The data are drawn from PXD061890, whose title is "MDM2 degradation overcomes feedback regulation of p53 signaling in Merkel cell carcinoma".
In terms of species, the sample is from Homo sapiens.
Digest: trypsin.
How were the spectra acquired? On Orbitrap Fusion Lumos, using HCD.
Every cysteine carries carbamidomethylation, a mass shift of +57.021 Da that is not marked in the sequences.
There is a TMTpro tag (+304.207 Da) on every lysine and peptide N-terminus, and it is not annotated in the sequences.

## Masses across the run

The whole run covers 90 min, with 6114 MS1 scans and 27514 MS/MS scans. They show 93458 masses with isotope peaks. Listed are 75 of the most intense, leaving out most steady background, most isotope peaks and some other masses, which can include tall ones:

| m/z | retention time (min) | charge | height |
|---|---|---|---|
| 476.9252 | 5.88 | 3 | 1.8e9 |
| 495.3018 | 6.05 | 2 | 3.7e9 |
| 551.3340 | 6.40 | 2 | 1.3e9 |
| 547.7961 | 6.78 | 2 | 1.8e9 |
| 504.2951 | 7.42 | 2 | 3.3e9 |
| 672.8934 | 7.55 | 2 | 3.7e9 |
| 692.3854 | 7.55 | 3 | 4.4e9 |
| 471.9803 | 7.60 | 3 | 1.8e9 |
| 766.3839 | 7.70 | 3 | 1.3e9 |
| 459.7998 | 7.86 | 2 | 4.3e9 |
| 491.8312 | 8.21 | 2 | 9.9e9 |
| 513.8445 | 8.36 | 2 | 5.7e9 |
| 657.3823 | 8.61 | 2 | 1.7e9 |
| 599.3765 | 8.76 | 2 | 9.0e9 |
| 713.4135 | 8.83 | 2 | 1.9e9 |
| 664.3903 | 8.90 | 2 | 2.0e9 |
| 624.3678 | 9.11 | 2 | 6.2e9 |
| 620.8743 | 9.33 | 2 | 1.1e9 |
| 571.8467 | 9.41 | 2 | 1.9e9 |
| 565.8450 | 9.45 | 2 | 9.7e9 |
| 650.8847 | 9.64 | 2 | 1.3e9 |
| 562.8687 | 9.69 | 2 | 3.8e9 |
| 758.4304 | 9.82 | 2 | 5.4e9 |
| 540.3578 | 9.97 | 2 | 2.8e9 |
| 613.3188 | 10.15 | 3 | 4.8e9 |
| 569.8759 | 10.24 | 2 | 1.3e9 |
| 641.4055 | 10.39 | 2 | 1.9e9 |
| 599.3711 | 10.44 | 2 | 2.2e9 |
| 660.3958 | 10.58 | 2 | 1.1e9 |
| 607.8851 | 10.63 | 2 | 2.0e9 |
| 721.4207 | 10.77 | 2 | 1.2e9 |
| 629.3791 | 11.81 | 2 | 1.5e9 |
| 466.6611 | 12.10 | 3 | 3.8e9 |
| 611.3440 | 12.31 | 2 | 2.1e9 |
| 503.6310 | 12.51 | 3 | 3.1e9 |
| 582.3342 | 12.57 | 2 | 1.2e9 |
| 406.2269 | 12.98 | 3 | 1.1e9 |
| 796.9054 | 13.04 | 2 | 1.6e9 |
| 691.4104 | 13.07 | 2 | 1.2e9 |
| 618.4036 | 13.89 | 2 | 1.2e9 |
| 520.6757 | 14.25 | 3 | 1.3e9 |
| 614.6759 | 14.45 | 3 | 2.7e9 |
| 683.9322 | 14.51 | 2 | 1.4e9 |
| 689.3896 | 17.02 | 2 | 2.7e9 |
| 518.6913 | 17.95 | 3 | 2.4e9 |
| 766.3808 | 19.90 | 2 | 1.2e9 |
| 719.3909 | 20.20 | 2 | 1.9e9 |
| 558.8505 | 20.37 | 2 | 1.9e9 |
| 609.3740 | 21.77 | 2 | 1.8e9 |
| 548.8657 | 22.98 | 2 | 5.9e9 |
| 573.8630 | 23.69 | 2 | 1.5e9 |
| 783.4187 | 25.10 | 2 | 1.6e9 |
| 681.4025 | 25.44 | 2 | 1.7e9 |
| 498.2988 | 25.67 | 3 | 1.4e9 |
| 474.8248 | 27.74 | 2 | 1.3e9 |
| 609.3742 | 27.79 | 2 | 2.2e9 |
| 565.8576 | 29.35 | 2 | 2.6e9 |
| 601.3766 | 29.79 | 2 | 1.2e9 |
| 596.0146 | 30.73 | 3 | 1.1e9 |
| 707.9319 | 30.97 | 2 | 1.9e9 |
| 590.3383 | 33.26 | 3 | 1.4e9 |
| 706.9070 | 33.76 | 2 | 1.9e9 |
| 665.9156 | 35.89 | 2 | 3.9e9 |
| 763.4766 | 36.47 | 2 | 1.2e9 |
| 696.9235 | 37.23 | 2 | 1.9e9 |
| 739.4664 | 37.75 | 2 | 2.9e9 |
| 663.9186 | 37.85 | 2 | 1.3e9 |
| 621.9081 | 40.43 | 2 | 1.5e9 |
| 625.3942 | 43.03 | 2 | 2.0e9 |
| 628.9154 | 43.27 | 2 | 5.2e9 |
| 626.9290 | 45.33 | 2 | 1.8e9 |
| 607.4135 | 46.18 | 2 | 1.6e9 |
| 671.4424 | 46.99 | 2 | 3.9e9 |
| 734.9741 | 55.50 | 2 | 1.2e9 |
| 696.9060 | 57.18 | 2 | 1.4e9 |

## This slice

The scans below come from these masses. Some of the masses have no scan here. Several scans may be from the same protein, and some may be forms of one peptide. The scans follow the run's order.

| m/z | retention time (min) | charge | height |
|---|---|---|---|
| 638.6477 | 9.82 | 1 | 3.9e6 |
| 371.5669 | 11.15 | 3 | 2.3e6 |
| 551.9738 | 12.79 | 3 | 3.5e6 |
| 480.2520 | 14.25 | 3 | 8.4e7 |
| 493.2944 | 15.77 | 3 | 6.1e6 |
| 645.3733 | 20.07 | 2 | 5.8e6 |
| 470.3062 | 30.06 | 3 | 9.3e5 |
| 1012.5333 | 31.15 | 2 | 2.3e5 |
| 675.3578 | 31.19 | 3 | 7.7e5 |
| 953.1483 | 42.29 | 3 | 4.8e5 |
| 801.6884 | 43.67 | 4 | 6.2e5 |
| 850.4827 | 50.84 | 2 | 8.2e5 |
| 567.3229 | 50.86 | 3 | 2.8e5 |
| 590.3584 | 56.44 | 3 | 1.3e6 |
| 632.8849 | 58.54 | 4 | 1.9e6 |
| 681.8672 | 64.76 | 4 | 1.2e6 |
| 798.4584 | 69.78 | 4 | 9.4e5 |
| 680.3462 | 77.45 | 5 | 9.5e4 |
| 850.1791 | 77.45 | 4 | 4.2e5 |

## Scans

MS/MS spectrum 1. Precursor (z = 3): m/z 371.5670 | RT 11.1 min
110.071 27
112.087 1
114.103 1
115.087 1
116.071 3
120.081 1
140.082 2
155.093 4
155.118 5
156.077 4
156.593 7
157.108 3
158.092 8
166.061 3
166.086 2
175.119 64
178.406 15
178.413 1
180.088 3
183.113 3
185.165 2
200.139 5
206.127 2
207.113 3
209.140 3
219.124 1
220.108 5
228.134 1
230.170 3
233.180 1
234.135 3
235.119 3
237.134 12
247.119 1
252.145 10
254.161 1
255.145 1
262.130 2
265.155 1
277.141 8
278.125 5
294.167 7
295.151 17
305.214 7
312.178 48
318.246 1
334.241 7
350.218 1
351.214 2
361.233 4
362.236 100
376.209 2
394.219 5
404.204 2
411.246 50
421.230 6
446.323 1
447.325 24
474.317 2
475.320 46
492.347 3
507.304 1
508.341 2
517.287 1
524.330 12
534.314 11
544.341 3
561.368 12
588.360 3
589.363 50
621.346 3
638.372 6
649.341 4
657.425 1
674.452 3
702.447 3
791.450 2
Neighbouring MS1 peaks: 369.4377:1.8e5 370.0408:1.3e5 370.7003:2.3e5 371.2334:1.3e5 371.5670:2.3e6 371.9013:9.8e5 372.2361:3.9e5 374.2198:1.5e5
Candidate: GLNIVHR
Probability correct: 99%
From: Testis-expressed protein 30 (TEX30, Q5JUR7)
Fragment ions: 110.071 -> H immonium, 112.087 -> R-NH3 immonium, 156.593 -> y2^2, 157.108 -> y1-H2O, 158.092 -> y1-NH3, 175.119 -> y1, 200.139 -> internal LN-CO, 206.127 -> y3^2, 209.140 -> internal VH-CO, 228.134 -> internal LN, 237.134 -> internal VH, 294.167 -> y2-H2O, 295.151 -> y2-NH3, 305.214 -> tag ion, 312.178 -> y2, 334.241 -> a1, 350.218 -> internal IVH, 362.236 -> b1, 394.219 -> y3-NH3, 411.246 -> y3, 447.325 -> a2, 475.320 -> b2, 507.304 -> y4-NH3, 524.330 -> y4, 561.368 -> a3, 589.363 -> b3, 621.346 -> y5-NH3, 638.372 -> y5, 674.452 -> a4, 702.447 -> b4

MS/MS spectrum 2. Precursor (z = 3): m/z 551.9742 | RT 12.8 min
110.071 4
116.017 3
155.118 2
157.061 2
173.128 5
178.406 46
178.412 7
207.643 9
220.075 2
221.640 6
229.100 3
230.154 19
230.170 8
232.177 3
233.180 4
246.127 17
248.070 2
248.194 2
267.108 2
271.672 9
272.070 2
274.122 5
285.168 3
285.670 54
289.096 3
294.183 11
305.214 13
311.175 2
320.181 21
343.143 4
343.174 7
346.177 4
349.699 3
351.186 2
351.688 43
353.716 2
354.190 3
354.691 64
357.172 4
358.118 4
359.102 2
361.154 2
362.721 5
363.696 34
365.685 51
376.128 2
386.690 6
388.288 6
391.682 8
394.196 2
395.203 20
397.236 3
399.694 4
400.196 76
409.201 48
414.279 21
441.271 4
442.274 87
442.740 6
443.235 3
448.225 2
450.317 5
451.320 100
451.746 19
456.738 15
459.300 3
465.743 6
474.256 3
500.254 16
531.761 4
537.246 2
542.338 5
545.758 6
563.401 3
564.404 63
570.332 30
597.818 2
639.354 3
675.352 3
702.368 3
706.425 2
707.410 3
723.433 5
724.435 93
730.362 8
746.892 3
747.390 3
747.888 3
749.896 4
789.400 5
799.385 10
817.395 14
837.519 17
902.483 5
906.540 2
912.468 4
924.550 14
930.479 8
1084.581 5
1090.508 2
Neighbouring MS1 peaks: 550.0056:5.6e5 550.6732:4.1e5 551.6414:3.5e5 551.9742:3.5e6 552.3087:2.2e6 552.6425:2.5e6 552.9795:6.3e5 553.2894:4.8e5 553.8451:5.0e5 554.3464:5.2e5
Candidate: HQCSICLK
Probability correct: 99%
From: Zinc finger protein 579 (ZNF579, Q8NAF0)
Fragment ions: 110.071 -> H immonium, 220.075 -> internal CS-CO, 221.640 -> b1^2, 246.127 -> internal IC-CO, 248.070 -> internal CS, 274.122 -> internal IC, 285.670 -> b2^2, 289.096 -> internal QC, 305.214 -> tag ion, 343.143 -> internal CSI-H2O, 357.172 -> b3-NH3^2, 358.118 -> internal QCS-H2O, 361.154 -> internal CSI, 362.721 -> y3^2, 365.685 -> b3^2, 376.128 -> internal QCS, 400.196 -> b4-H2O^2, 409.201 -> b4^2, 414.279 -> a1, 442.274 -> b1, 451.320 -> y1, 456.738 -> b5-H2O^2, 465.743 -> b5^2, 537.246 -> b6-NH3^2, 542.338 -> a2, 545.758 -> b6^2, 564.404 -> y2, 570.332 -> b2, 597.818 -> y7-H2O^2, 702.368 -> a3, 706.425 -> y3-H2O, 707.410 -> y3-NH3, 724.435 -> y3, 730.362 -> b3, 789.400 -> a4, 799.385 -> b4-H2O, 817.395 -> b4, 837.519 -> y4, 902.483 -> a5, 906.540 -> y5-H2O, 912.468 -> b5-H2O, 924.550 -> y5, 930.479 -> b5, 1084.581 -> y6, 1090.508 -> b6

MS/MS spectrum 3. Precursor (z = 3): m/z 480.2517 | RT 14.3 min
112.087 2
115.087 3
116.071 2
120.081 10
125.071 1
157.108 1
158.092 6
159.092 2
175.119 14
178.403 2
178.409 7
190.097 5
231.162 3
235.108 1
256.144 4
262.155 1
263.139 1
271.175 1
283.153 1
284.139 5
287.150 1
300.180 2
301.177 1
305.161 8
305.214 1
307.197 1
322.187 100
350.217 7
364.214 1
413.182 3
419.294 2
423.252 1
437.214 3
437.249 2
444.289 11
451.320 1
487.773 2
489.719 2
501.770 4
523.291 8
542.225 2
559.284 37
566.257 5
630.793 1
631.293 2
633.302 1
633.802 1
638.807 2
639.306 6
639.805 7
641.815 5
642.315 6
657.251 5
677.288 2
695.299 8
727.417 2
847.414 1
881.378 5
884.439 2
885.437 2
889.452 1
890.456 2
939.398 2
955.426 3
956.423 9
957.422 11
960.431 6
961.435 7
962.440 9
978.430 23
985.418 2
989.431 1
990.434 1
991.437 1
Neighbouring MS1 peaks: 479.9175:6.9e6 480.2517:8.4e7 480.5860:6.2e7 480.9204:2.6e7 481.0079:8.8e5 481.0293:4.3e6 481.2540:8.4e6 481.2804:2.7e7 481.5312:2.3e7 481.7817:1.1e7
Candidate: RPWEEDFR
Probability correct: 99%
From: RNA-binding protein 12B (RBM12B, Q8IXT5)
Fragment ions: 112.087 -> R-NH3 immonium, 120.081 -> F immonium, 157.108 -> y1-H2O, 158.092 -> y1-NH3, 159.092 -> W immonium, 175.119 -> y1, 231.162 -> b1^2, 256.144 -> internal PW-CO, 271.175 -> b2-NH3^2, 284.139 -> internal PW, 305.161 -> y2-NH3, 305.214 -> tag ion, 322.187 -> y2, 364.214 -> b3-NH3^2, 413.182 -> internal PWE, 437.214 -> y3, 437.249 -> b4^2, 489.719 -> y7^2, 501.770 -> b5^2, 542.225 -> internal PWEE, 559.284 -> b6^2, 566.257 -> y4, 657.251 -> internal PWEED, 677.288 -> y5-H2O, 695.299 -> y5, 727.417 -> b3-NH3, 881.378 -> y6, 978.430 -> y7

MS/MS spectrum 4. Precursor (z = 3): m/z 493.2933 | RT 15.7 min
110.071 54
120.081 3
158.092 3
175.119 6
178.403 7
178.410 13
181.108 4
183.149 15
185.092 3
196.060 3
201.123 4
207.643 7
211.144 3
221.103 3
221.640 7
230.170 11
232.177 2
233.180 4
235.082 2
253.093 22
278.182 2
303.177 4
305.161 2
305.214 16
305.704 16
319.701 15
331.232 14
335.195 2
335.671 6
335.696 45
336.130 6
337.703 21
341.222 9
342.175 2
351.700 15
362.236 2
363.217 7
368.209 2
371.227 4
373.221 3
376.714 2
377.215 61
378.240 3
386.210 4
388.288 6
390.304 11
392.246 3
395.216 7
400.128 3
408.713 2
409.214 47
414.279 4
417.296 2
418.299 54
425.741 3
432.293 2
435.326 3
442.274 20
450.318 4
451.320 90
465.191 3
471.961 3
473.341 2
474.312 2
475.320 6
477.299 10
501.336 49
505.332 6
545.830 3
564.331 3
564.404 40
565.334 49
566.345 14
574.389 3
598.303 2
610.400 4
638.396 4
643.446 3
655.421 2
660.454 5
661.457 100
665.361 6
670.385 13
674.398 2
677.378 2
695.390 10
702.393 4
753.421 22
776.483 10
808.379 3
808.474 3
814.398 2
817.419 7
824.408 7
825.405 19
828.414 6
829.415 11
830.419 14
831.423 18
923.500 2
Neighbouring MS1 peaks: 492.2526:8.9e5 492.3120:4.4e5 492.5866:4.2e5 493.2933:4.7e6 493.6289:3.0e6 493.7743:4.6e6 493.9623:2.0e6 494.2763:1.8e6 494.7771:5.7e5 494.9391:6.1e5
Candidate: LM[Oxidation]HDPLK
Probability correct: 99%
From: Dual E2 ubiquitin-conjugating enzyme/E3 ubiquitin-protein ligase BIRC6 (BIRC6, Q9NR09)
Fragment ions: 110.071 -> H immonium, 183.149 -> internal PL-CO, 211.144 -> internal PL, 253.093 -> internal HD, 305.214 -> tag ion, 331.232 -> y3^2, 351.700 -> b3^2, 390.304 -> a1, 400.128 -> internal M[Oxidation]HD, 409.214 -> b4^2, 418.299 -> b1, 451.320 -> y1, 471.961 -> parent-CH4SO^3, 501.336 -> b2-CH4SO, 564.404 -> y2, 565.334 -> b2, 638.396 -> b3-CH4SO, 643.446 -> y3-H2O, 661.457 -> y3, 674.398 -> a3, 702.393 -> b3, 753.421 -> b4-CH4SO, 776.483 -> y4, 817.419 -> b4

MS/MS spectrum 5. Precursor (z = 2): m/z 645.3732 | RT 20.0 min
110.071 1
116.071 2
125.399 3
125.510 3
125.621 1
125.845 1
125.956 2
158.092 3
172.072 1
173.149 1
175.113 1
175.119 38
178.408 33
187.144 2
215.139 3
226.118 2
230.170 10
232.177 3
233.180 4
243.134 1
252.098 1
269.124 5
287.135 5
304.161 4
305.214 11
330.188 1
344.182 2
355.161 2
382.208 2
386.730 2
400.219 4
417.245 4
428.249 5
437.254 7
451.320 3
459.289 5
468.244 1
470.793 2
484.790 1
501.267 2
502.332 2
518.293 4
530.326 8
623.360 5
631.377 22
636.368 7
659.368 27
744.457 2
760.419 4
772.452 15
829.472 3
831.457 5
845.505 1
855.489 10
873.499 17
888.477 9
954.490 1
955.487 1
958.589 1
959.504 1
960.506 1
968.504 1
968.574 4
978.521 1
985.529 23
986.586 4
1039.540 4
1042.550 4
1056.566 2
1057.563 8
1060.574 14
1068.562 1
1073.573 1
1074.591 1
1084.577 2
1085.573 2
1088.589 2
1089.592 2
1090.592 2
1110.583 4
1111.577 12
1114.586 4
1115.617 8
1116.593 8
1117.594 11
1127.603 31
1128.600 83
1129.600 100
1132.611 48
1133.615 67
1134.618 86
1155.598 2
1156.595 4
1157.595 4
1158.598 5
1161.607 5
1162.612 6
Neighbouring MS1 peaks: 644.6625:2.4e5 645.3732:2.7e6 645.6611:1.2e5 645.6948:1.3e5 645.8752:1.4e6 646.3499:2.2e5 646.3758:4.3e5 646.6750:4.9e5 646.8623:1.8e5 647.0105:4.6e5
Candidate: PGAELTLER
Probability correct: 99%
From: Valine--tRNA ligase, mitochondrial (VARS2, Q5ST30)
Fragment ions: 158.092 -> y1-NH3, 175.119 -> y1, 287.135 -> y2-NH3, 304.161 -> y2, 305.214 -> tag ion, 344.182 -> internal ELT, 400.219 -> y3-NH3, 417.245 -> y3, 459.289 -> b2, 501.267 -> y4-NH3, 502.332 -> a3, 518.293 -> y4, 530.326 -> b3, 631.377 -> y5, 636.368 -> parent-H2O^2, 659.368 -> b4, 744.457 -> a5, 760.419 -> y6, 772.452 -> b5, 831.457 -> y7, 845.505 -> a6, 855.489 -> b6-H2O, 873.499 -> b6, 888.477 -> y8, 958.589 -> a7, 968.574 -> b7-H2O, 986.586 -> b7, 1115.617 -> b8

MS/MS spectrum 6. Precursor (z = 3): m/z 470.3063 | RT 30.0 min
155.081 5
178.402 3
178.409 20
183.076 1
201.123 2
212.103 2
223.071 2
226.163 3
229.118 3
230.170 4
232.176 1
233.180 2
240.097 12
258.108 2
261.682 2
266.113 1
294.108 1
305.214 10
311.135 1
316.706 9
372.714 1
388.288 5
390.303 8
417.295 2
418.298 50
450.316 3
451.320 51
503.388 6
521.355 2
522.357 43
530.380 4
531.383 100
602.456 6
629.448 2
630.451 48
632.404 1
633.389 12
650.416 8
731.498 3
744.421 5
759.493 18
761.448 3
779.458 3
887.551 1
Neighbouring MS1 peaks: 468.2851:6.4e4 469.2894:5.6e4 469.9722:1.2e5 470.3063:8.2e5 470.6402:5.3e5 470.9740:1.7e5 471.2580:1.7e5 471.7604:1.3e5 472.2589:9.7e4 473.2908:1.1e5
Candidate: LLVEQAK
Probability correct: 98%
From: Dual E2 ubiquitin-conjugating enzyme/E3 ubiquitin-protein ligase BIRC6 (BIRC6, Q9NR09)
Fragment ions: 201.123 -> internal VE-CO, 226.163 -> y1^2, 229.118 -> internal VE, 240.097 -> internal EQ-H2O, 258.108 -> internal EQ, 261.682 -> y2^2, 305.214 -> tag ion, 390.303 -> a1, 418.298 -> b1, 451.320 -> y1, 503.388 -> a2, 522.357 -> y2, 531.383 -> b2, 602.456 -> a3, 630.451 -> b3, 632.404 -> y3-H2O, 633.389 -> y3-NH3, 650.416 -> y3, 731.498 -> a4, 759.493 -> b4, 761.448 -> y4-H2O, 779.458 -> y4, 887.551 -> b5

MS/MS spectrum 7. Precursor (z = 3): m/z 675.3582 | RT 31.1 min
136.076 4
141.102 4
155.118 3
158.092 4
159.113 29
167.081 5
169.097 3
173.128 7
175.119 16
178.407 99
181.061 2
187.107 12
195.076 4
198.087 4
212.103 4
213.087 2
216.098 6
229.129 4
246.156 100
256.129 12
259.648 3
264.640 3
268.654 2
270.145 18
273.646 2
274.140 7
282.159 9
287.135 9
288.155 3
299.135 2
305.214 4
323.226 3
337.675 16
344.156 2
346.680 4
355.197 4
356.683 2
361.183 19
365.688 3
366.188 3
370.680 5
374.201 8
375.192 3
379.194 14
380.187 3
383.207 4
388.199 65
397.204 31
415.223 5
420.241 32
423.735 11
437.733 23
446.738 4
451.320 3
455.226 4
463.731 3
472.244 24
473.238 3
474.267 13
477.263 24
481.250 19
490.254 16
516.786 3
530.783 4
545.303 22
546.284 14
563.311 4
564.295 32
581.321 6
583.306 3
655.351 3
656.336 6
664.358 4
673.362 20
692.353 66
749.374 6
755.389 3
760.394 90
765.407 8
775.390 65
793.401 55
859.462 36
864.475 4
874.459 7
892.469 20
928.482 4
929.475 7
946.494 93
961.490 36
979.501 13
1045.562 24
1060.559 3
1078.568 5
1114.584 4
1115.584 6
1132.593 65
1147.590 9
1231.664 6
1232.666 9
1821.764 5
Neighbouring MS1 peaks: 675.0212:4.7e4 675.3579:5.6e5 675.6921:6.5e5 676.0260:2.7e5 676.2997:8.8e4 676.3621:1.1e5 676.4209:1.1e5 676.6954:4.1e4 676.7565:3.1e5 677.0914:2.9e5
Candidate: N[Deamidated]GSQTVSVSVSQALDAR
Probability correct: 99%
From: Dual E2 ubiquitin-conjugating enzyme/E3 ubiquitin-protein ligase BIRC6 (BIRC6, Q9NR09)
Fragment ions: 158.092 -> y1-NH3, 159.113 -> internal VS-CO, 169.097 -> internal VS-H2O, 175.119 -> y1, 187.107 -> internal VS, 198.087 -> internal SQ-H2O, 216.098 -> internal SQ, 229.129 -> y2-NH3, 246.156 -> y2, 256.129 -> internal SVS-H2O, 264.640 -> y5-NH3^2, 270.145 -> internal TVS-H2O, 274.140 -> internal SVS, 287.135 -> internal SQA, 288.155 -> internal TVS, 305.214 -> tag ion, 344.156 -> y3-NH3, 361.183 -> y3, 420.241 -> b1, 474.267 -> y4, 477.263 -> b2, 545.303 -> y5, 546.284 -> b3-H2O, 564.295 -> b3, 655.351 -> y6-H2O, 656.336 -> y6-NH3, 664.358 -> a4, 673.362 -> y6, 692.353 -> b4, 760.394 -> y7, 765.407 -> a5, 775.390 -> b5-H2O, 793.401 -> b5, 859.462 -> y8, 864.475 -> a6, 874.459 -> b6-H2O, 892.469 -> b6, 928.482 -> y9-H2O, 929.475 -> y9-NH3, 946.494 -> y9, 961.490 -> b7-H2O, 979.501 -> b7, 1045.562 -> y10, 1060.559 -> b8-H2O, 1078.568 -> b8, 1114.584 -> y11-H2O, 1132.593 -> y11, 1147.590 -> b9-H2O, 1231.664 -> y12, 1232.666 -> y12 iso1

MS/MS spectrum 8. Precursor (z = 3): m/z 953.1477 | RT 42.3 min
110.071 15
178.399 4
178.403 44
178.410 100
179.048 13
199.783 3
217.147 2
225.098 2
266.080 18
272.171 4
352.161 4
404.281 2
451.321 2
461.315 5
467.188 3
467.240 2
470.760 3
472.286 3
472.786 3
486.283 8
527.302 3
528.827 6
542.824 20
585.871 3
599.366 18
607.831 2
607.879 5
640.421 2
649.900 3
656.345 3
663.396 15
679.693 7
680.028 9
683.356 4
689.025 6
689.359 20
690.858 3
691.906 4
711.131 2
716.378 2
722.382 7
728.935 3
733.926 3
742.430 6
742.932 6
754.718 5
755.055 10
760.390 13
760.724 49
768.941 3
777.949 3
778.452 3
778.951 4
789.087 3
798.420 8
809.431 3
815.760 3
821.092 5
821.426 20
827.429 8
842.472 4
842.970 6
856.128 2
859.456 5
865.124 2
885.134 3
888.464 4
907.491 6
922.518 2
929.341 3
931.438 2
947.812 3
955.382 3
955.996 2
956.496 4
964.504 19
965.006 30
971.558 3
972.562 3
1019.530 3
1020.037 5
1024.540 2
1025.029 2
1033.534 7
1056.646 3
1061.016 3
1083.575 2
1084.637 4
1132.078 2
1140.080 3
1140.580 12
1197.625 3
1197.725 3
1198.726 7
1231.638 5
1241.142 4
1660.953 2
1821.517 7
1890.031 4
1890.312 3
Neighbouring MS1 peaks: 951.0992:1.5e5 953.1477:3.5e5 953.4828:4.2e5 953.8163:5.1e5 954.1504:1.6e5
Candidate: RPGTSPALLQGTAEEDHVDLSLSC
Probability correct: 99%
From: Cyclin-dependent kinase inhibitor 1 (CDKN1A, P38936)
Fragment ions: 110.071 -> H immonium, 179.048 -> y1, 266.080 -> y2, 352.161 -> internal DHV, 461.315 -> b1, 467.188 -> internal DHVD, 486.283 -> b7^2, 542.824 -> b8^2, 599.366 -> b9^2, 663.396 -> b10^2, 691.906 -> b11^2, 742.430 -> b12^2, 742.932 -> b12^2 iso1, 768.941 -> b13-H2O^2, 777.949 -> b13^2, 778.452 -> b13^2 iso1, 778.951 -> b13^2 iso2, 842.472 -> b14^2, 842.970 -> b14^2 iso1, 955.996 -> b16-NH3^2, 956.496 -> b16-NH3^2 iso1, 964.504 -> b16^2, 965.006 -> b16^2 iso1, 971.558 -> b7, 972.562 -> b7 iso1, 1056.646 -> a8, 1084.637 -> b8, 1140.080 -> b19^2, 1197.725 -> b9

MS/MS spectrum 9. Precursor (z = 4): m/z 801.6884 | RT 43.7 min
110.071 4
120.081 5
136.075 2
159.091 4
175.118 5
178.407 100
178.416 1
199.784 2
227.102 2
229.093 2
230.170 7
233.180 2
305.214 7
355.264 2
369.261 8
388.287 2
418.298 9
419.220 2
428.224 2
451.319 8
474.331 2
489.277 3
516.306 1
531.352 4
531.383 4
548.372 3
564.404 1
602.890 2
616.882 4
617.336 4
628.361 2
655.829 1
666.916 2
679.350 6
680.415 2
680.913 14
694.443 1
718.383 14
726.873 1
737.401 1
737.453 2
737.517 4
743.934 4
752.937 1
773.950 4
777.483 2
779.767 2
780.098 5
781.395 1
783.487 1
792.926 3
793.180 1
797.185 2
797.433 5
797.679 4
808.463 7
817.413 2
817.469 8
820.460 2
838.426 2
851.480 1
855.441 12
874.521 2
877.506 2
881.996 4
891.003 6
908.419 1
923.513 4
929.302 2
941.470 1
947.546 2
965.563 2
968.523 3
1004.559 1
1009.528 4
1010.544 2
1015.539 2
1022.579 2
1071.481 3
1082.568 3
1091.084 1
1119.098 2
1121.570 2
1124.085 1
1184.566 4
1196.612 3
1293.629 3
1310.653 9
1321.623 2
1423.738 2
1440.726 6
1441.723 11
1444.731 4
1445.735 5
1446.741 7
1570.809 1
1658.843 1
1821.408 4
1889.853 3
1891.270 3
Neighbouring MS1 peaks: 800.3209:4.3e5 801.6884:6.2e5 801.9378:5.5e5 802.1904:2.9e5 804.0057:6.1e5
Candidate: KPLNGNQWSFINNNLHTQSLNR
Probability correct: 99%
From: Dual E2 ubiquitin-conjugating enzyme/E3 ubiquitin-protein ligase BIRC6 (BIRC6, Q9NR09)
Fragment ions: 110.071 -> H immonium, 120.081 -> F immonium, 159.091 -> W immonium, 175.118 -> y1, 305.214 -> tag ion, 369.261 -> b1^2, 419.220 -> y7-H2O^2, 428.224 -> y7^2, 474.331 -> b3^2, 489.277 -> y4, 531.352 -> b4^2, 616.882 -> b6^2, 617.336 -> y5, 655.829 -> y11^2, 680.913 -> b7^2, 718.383 -> y6, 737.517 -> b1, 773.950 -> b8^2, 797.185 -> parent-H2O^4, 797.433 -> parent-NH3^4, 797.679 -> parent-NH3^4 iso1, 808.463 -> b9-H2O^2, 817.469 -> b9^2, 855.441 -> y7, 881.996 -> b10-H2O^2, 891.003 -> b10^2, 947.546 -> b11^2, 968.523 -> y8, 1004.559 -> b12^2, 1010.544 -> b21^3, 1082.568 -> y9, 1196.612 -> y10, 1293.629 -> y11-NH3, 1310.653 -> y11, 1423.738 -> y12, 1570.809 -> y13

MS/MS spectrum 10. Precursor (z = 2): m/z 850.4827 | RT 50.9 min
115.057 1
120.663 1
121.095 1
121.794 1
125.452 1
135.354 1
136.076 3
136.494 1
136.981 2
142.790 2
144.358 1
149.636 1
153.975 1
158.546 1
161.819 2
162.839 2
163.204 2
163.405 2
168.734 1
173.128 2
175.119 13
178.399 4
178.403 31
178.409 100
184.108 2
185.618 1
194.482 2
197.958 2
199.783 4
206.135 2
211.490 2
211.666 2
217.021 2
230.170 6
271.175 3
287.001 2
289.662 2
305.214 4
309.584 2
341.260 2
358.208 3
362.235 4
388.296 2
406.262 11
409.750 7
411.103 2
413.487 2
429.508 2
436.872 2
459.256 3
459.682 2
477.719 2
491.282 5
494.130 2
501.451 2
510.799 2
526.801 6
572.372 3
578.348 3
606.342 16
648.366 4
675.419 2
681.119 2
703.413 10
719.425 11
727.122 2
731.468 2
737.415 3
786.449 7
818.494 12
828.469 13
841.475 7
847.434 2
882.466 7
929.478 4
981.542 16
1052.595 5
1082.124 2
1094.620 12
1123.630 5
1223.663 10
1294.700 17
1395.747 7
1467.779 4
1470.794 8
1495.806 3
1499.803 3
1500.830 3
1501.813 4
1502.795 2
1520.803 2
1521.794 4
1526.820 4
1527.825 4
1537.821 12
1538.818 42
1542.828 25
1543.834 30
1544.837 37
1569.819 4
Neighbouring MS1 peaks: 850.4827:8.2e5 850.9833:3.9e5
Candidate: TAEIVYAATTSLR
Probability correct: 99%
From: Dual E2 ubiquitin-conjugating enzyme/E3 ubiquitin-protein ligase BIRC6 (BIRC6, Q9NR09)
Fragment ions: 136.076 -> Y immonium, 175.119 -> y1, 271.175 -> y2-NH3, 305.214 -> tag ion, 358.208 -> y3-NH3, 406.262 -> b1, 459.256 -> y4-NH3, 578.348 -> a3, 606.342 -> b3, 648.366 -> y6, 719.425 -> b4, 818.494 -> b5, 841.475 -> parent-H2O^2, 882.466 -> y8, 1052.595 -> b7, 1094.620 -> y10, 1123.630 -> b8, 1223.663 -> y11, 1294.700 -> y12

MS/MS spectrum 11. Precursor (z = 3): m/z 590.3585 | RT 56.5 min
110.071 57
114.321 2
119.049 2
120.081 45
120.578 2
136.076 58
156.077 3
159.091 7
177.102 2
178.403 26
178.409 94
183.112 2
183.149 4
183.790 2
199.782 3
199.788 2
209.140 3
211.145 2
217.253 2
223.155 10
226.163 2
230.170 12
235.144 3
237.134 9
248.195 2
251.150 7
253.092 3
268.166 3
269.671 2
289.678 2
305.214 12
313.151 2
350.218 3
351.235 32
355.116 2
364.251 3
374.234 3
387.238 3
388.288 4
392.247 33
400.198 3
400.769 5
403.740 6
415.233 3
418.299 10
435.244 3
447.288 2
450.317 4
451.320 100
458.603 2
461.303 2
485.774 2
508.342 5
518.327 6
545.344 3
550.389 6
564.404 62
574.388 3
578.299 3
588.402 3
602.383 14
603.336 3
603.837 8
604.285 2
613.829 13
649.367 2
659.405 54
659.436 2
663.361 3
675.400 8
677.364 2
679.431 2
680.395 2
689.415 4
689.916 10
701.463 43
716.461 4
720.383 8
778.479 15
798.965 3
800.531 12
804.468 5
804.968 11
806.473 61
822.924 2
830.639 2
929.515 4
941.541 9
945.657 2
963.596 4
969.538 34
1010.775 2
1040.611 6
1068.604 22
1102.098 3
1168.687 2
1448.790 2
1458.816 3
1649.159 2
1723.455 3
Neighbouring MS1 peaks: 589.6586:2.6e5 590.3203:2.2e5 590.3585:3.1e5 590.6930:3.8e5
Candidate: SPLGFYVHLK
Probability correct: 99%
From: RNA-binding protein 12B (RBM12B, Q8IXT5)
Fragment ions: 110.071 -> H immonium, 120.081 -> F immonium, 136.076 -> Y immonium, 183.149 -> internal PL-CO, 209.140 -> internal VH-CO, 211.145 -> internal PL, 223.155 -> internal HL-CO, 226.163 -> y1^2, 237.134 -> internal VH, 251.150 -> internal HL, 268.166 -> internal PLG, 305.214 -> tag ion, 350.218 -> internal VHL, 351.235 -> y3^2, 364.251 -> a1, 392.247 -> b1, 400.198 -> internal YVH, 400.769 -> y4^2, 415.233 -> internal PLGF, 451.320 -> y1, 461.303 -> a2, 564.404 -> y2, 574.388 -> a3, 578.299 -> internal PLGFY, 602.383 -> b3, 603.336 -> b8^2, 659.405 -> b4, 677.364 -> internal PLGFYV, 689.415 -> y9^2, 701.463 -> y3, 778.479 -> a5, 800.531 -> y4, 806.473 -> b5, 941.541 -> a6, 963.596 -> y5, 969.538 -> b6, 1040.611 -> a7, 1068.604 -> b7

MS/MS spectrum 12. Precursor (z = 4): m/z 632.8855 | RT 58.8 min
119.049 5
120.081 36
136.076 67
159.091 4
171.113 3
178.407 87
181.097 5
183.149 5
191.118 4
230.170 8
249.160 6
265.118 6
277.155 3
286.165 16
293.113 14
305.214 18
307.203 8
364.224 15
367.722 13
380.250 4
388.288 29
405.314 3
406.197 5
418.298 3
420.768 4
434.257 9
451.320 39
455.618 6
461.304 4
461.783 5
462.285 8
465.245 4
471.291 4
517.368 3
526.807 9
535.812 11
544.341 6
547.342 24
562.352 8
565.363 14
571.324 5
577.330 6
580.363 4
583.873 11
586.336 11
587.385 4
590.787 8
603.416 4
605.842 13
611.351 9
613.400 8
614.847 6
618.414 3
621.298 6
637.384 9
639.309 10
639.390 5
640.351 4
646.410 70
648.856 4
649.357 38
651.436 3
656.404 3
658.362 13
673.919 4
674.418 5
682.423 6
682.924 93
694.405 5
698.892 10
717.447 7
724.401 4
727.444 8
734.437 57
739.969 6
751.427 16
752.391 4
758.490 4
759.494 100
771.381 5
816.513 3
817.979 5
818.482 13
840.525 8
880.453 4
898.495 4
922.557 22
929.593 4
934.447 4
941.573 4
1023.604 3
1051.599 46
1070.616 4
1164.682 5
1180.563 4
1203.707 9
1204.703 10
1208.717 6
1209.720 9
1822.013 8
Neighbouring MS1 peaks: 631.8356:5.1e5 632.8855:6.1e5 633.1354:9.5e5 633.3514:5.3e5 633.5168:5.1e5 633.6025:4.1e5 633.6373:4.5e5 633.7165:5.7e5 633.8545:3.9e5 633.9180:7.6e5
Candidate: ELVLYEIPTKPGEK
Probability correct: 99%
From: Valine--tRNA ligase, mitochondrial (VARS2, Q5ST30)
Fragment ions: 136.076 -> Y immonium, 249.160 -> internal LY-CO, 265.118 -> internal YE-CO, 277.155 -> internal LY, 293.113 -> internal YE, 305.214 -> tag ion, 367.722 -> y4^2, 406.197 -> internal LYE, 434.257 -> b1, 451.320 -> y1, 455.618 -> y7^3, 547.342 -> b2, 562.352 -> y2-H2O, 580.363 -> y2, 583.873 -> y5^2, 587.385 -> internal KPG, 618.414 -> a3, 637.384 -> y3, 646.410 -> b3, 673.919 -> y7-H2O^2, 674.418 -> y7-H2O^2 iso1, 682.924 -> y7^2, 734.437 -> y4, 759.494 -> b4, 922.557 -> b5, 1023.604 -> a6, 1051.599 -> b6, 1164.682 -> b7

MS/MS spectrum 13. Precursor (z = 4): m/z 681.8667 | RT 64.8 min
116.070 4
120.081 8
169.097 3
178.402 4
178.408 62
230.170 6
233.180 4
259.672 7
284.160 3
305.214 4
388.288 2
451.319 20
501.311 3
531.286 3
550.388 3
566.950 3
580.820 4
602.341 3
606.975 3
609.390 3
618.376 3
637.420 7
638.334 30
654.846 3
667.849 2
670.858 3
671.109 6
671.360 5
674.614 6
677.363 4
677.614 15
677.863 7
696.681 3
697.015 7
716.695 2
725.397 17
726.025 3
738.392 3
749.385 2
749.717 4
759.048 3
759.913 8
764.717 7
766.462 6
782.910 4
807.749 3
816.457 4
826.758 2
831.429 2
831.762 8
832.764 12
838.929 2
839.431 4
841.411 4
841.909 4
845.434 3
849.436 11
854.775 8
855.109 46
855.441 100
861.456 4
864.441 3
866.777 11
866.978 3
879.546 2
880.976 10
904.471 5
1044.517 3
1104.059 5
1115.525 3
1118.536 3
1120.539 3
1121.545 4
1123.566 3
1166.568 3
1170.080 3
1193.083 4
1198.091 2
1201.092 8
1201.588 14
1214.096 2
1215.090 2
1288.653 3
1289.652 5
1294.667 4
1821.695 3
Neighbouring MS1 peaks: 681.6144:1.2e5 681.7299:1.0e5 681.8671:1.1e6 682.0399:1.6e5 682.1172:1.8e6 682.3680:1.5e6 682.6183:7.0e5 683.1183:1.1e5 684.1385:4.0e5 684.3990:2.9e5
Candidate: no peptide assigned

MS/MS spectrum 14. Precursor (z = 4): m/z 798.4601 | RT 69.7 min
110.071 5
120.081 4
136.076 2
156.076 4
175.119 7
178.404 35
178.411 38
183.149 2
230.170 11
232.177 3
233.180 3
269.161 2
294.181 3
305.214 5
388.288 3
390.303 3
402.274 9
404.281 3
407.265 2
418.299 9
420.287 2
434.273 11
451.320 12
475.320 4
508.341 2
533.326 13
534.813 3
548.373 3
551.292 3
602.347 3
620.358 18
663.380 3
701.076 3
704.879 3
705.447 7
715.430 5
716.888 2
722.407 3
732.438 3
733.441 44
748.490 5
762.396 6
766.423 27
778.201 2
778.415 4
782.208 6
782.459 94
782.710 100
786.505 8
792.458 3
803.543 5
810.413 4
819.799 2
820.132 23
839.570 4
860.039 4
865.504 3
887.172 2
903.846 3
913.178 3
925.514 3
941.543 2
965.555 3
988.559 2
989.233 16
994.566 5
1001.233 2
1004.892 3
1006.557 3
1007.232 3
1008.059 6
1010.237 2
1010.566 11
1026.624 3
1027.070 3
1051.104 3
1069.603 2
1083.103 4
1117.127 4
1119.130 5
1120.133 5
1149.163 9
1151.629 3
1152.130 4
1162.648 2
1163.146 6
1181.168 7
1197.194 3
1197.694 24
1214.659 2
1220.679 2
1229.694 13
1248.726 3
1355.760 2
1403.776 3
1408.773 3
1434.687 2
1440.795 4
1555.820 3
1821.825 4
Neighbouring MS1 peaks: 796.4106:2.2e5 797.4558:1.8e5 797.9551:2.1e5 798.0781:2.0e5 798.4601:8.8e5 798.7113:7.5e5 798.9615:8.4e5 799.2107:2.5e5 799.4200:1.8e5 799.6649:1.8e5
Candidate: LDSLPPVIKFCTSAADM[Oxidation]KIR
Probability correct: 99%
From: Nucleoporin Nup37 (NUP37, Q8NFH4)
Fragment ions: 120.081 -> F immonium, 175.119 -> y1, 294.181 -> internal PPV, 305.214 -> tag ion, 390.303 -> a1, 402.274 -> y4-CH4SO^2, 407.265 -> internal LPPV, 418.299 -> b1, 434.273 -> y4^2, 533.326 -> b2, 602.347 -> b3-H2O, 620.358 -> b3, 705.447 -> a4, 715.430 -> b4-H2O, 722.407 -> y13^3, 733.441 -> b4, 778.415 -> y11-CH4SO^2, 782.459 -> parent-CH4SO^4, 782.710 -> parent-CH4SO^4 iso1, 786.505 -> b9^2, 803.543 -> y4-CH4SO, 810.413 -> y11^2, 820.132 -> y16^3, 839.570 -> internal PPVIK, 860.039 -> b10^2, 1026.624 -> b7, 1051.104 -> y13-CH4SO^2, 1069.603 -> b14^2, 1083.103 -> y13^2, 1149.163 -> y15-CH4SO^2, 1162.648 -> b16^2, 1163.146 -> b16^2 iso1, 1181.168 -> y15^2, 1197.694 -> y16-CH4SO^2, 1220.679 -> y16-H2O^2, 1229.694 -> y16^2, 1248.726 -> y9-CH4SO, 1555.820 -> y11-CH4SO

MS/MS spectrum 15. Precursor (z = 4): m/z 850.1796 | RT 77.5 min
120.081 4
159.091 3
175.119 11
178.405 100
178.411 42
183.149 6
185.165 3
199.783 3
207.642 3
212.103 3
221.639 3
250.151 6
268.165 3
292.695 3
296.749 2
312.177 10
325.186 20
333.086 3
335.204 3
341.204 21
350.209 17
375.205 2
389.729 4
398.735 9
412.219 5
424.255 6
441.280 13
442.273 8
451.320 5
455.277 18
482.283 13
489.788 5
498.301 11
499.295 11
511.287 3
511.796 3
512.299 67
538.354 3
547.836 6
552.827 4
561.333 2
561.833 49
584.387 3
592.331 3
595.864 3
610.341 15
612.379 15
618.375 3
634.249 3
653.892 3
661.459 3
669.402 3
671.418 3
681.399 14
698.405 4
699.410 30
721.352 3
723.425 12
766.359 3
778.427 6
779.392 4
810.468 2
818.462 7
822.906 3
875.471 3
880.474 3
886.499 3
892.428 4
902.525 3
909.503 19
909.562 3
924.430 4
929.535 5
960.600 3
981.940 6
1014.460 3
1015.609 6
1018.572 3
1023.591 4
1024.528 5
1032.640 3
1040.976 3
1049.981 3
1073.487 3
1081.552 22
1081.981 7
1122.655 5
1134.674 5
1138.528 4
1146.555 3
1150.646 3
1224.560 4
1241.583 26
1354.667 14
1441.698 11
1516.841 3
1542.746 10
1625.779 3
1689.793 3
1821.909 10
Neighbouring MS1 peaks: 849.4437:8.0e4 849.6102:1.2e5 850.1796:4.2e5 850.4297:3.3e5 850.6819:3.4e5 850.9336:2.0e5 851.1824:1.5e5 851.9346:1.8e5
Candidate: HGLSPLNVIAEDGTM[Oxidation]TSLCGDWLQGLHR
Probability correct: 99%
From: Valine--tRNA ligase, mitochondrial (VARS2, Q5ST30)
Fragment ions: 159.091 -> W immonium, 175.119 -> y1, 221.639 -> b1^2, 250.151 -> b2^2, 312.177 -> y2, 325.186 -> internal PLN, 333.086 -> internal CGD, 341.204 -> b4-H2O^2, 350.209 -> b4^2, 389.729 -> b5-H2O^2, 398.735 -> b5^2, 412.219 -> internal SPLN, 424.255 -> internal PLNV, 442.273 -> b1, 455.277 -> b6^2, 482.283 -> y4, 499.295 -> b2, 512.299 -> b7^2, 552.827 -> b8-H2O^2, 561.833 -> b8^2, 584.387 -> a3, 610.341 -> y5, 612.379 -> b3, 618.375 -> b9^2, 653.892 -> b10^2, 671.418 -> a4, 681.399 -> b4-H2O, 699.410 -> b4, 721.352 -> y12^2, 723.425 -> y6, 892.428 -> y16-CH4SO^2, 909.503 -> y7, 924.430 -> y16^2, 981.940 -> y17^2, 1023.591 -> b7, 1024.528 -> y8, 1049.981 -> y19-CH4SO^2, 1081.552 -> y9, 1081.981 -> y19^2, 1122.655 -> b8, 1138.528 -> y20^2, 1224.560 -> y10-NH3, 1241.583 -> y10, 1354.667 -> y11, 1441.698 -> y12, 1542.746 -> y13, 1625.779 -> y14-CH4SO, 1689.793 -> y14

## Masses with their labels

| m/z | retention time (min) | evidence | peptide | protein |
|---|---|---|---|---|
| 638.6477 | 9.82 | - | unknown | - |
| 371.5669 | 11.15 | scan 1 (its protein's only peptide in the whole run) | GLNIVHR | TEX30 (rests on one peptide) |
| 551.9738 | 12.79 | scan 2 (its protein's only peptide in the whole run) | HQCSICLK | ZNF579 (rests on one peptide) |
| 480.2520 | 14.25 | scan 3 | RPWEEDFR | RBM12B |
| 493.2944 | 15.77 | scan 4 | LM[Oxidation]HDPLK | BIRC6 |
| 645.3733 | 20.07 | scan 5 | PGAELTLER | VARS2 |
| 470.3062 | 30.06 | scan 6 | LLVEQAK | BIRC6 |
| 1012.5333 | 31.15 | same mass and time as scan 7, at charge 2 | N[Deamidated]GSQTVSVSVSQALDAR | BIRC6 |
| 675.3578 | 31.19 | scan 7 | N[Deamidated]GSQTVSVSVSQALDAR | BIRC6 |
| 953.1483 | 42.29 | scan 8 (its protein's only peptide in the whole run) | RPGTSPALLQGTAEEDHVDLSLSC | CDKN1A (rests on one peptide) |
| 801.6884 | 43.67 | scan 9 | KPLNGNQWSFINNNLHTQSLNR | BIRC6 |
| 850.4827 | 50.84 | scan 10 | TAEIVYAATTSLR | BIRC6 |
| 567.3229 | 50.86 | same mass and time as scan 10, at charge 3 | TAEIVYAATTSLR | BIRC6 |
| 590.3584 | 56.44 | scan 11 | SPLGFYVHLK | RBM12B |
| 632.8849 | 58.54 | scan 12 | ELVLYEIPTKPGEK | VARS2 |
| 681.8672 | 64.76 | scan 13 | unknown | - |
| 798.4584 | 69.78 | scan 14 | LDSLPPVIKFCTSAADM[Oxidation]KIR | NUP37 |
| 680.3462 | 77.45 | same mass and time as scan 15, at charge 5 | HGLSPLNVIAEDGTM[Oxidation]TSLCGDWLQGLHR | VARS2 |
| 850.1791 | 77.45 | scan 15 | HGLSPLNVIAEDGTM[Oxidation]TSLCGDWLQGLHR | VARS2 |

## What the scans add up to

- Scans 3 and 11: 2 peptides of RNA-binding protein 12B (RBM12B, Q8IXT5). These scans cover residues 280-289 and 597-604 of its 1001 residues.
- Scans 4, 6, 7, 9 and 10: 5 peptides of Dual E2 ubiquitin-conjugating enzyme/E3 ubiquitin-protein ligase BIRC6 (BIRC6, Q9NR09). These scans cover residues 1893-1899, 2194-2215, 2271-2277, 2554-2570 and 4484-4496 of its 4857 residues.
- Scans 5, 12 and 15: 3 peptides of Valine--tRNA ligase, mitochondrial (VARS2, Q5ST30). These scans cover residues 80-93, 408-435 and 570-578 of its 1063 residues.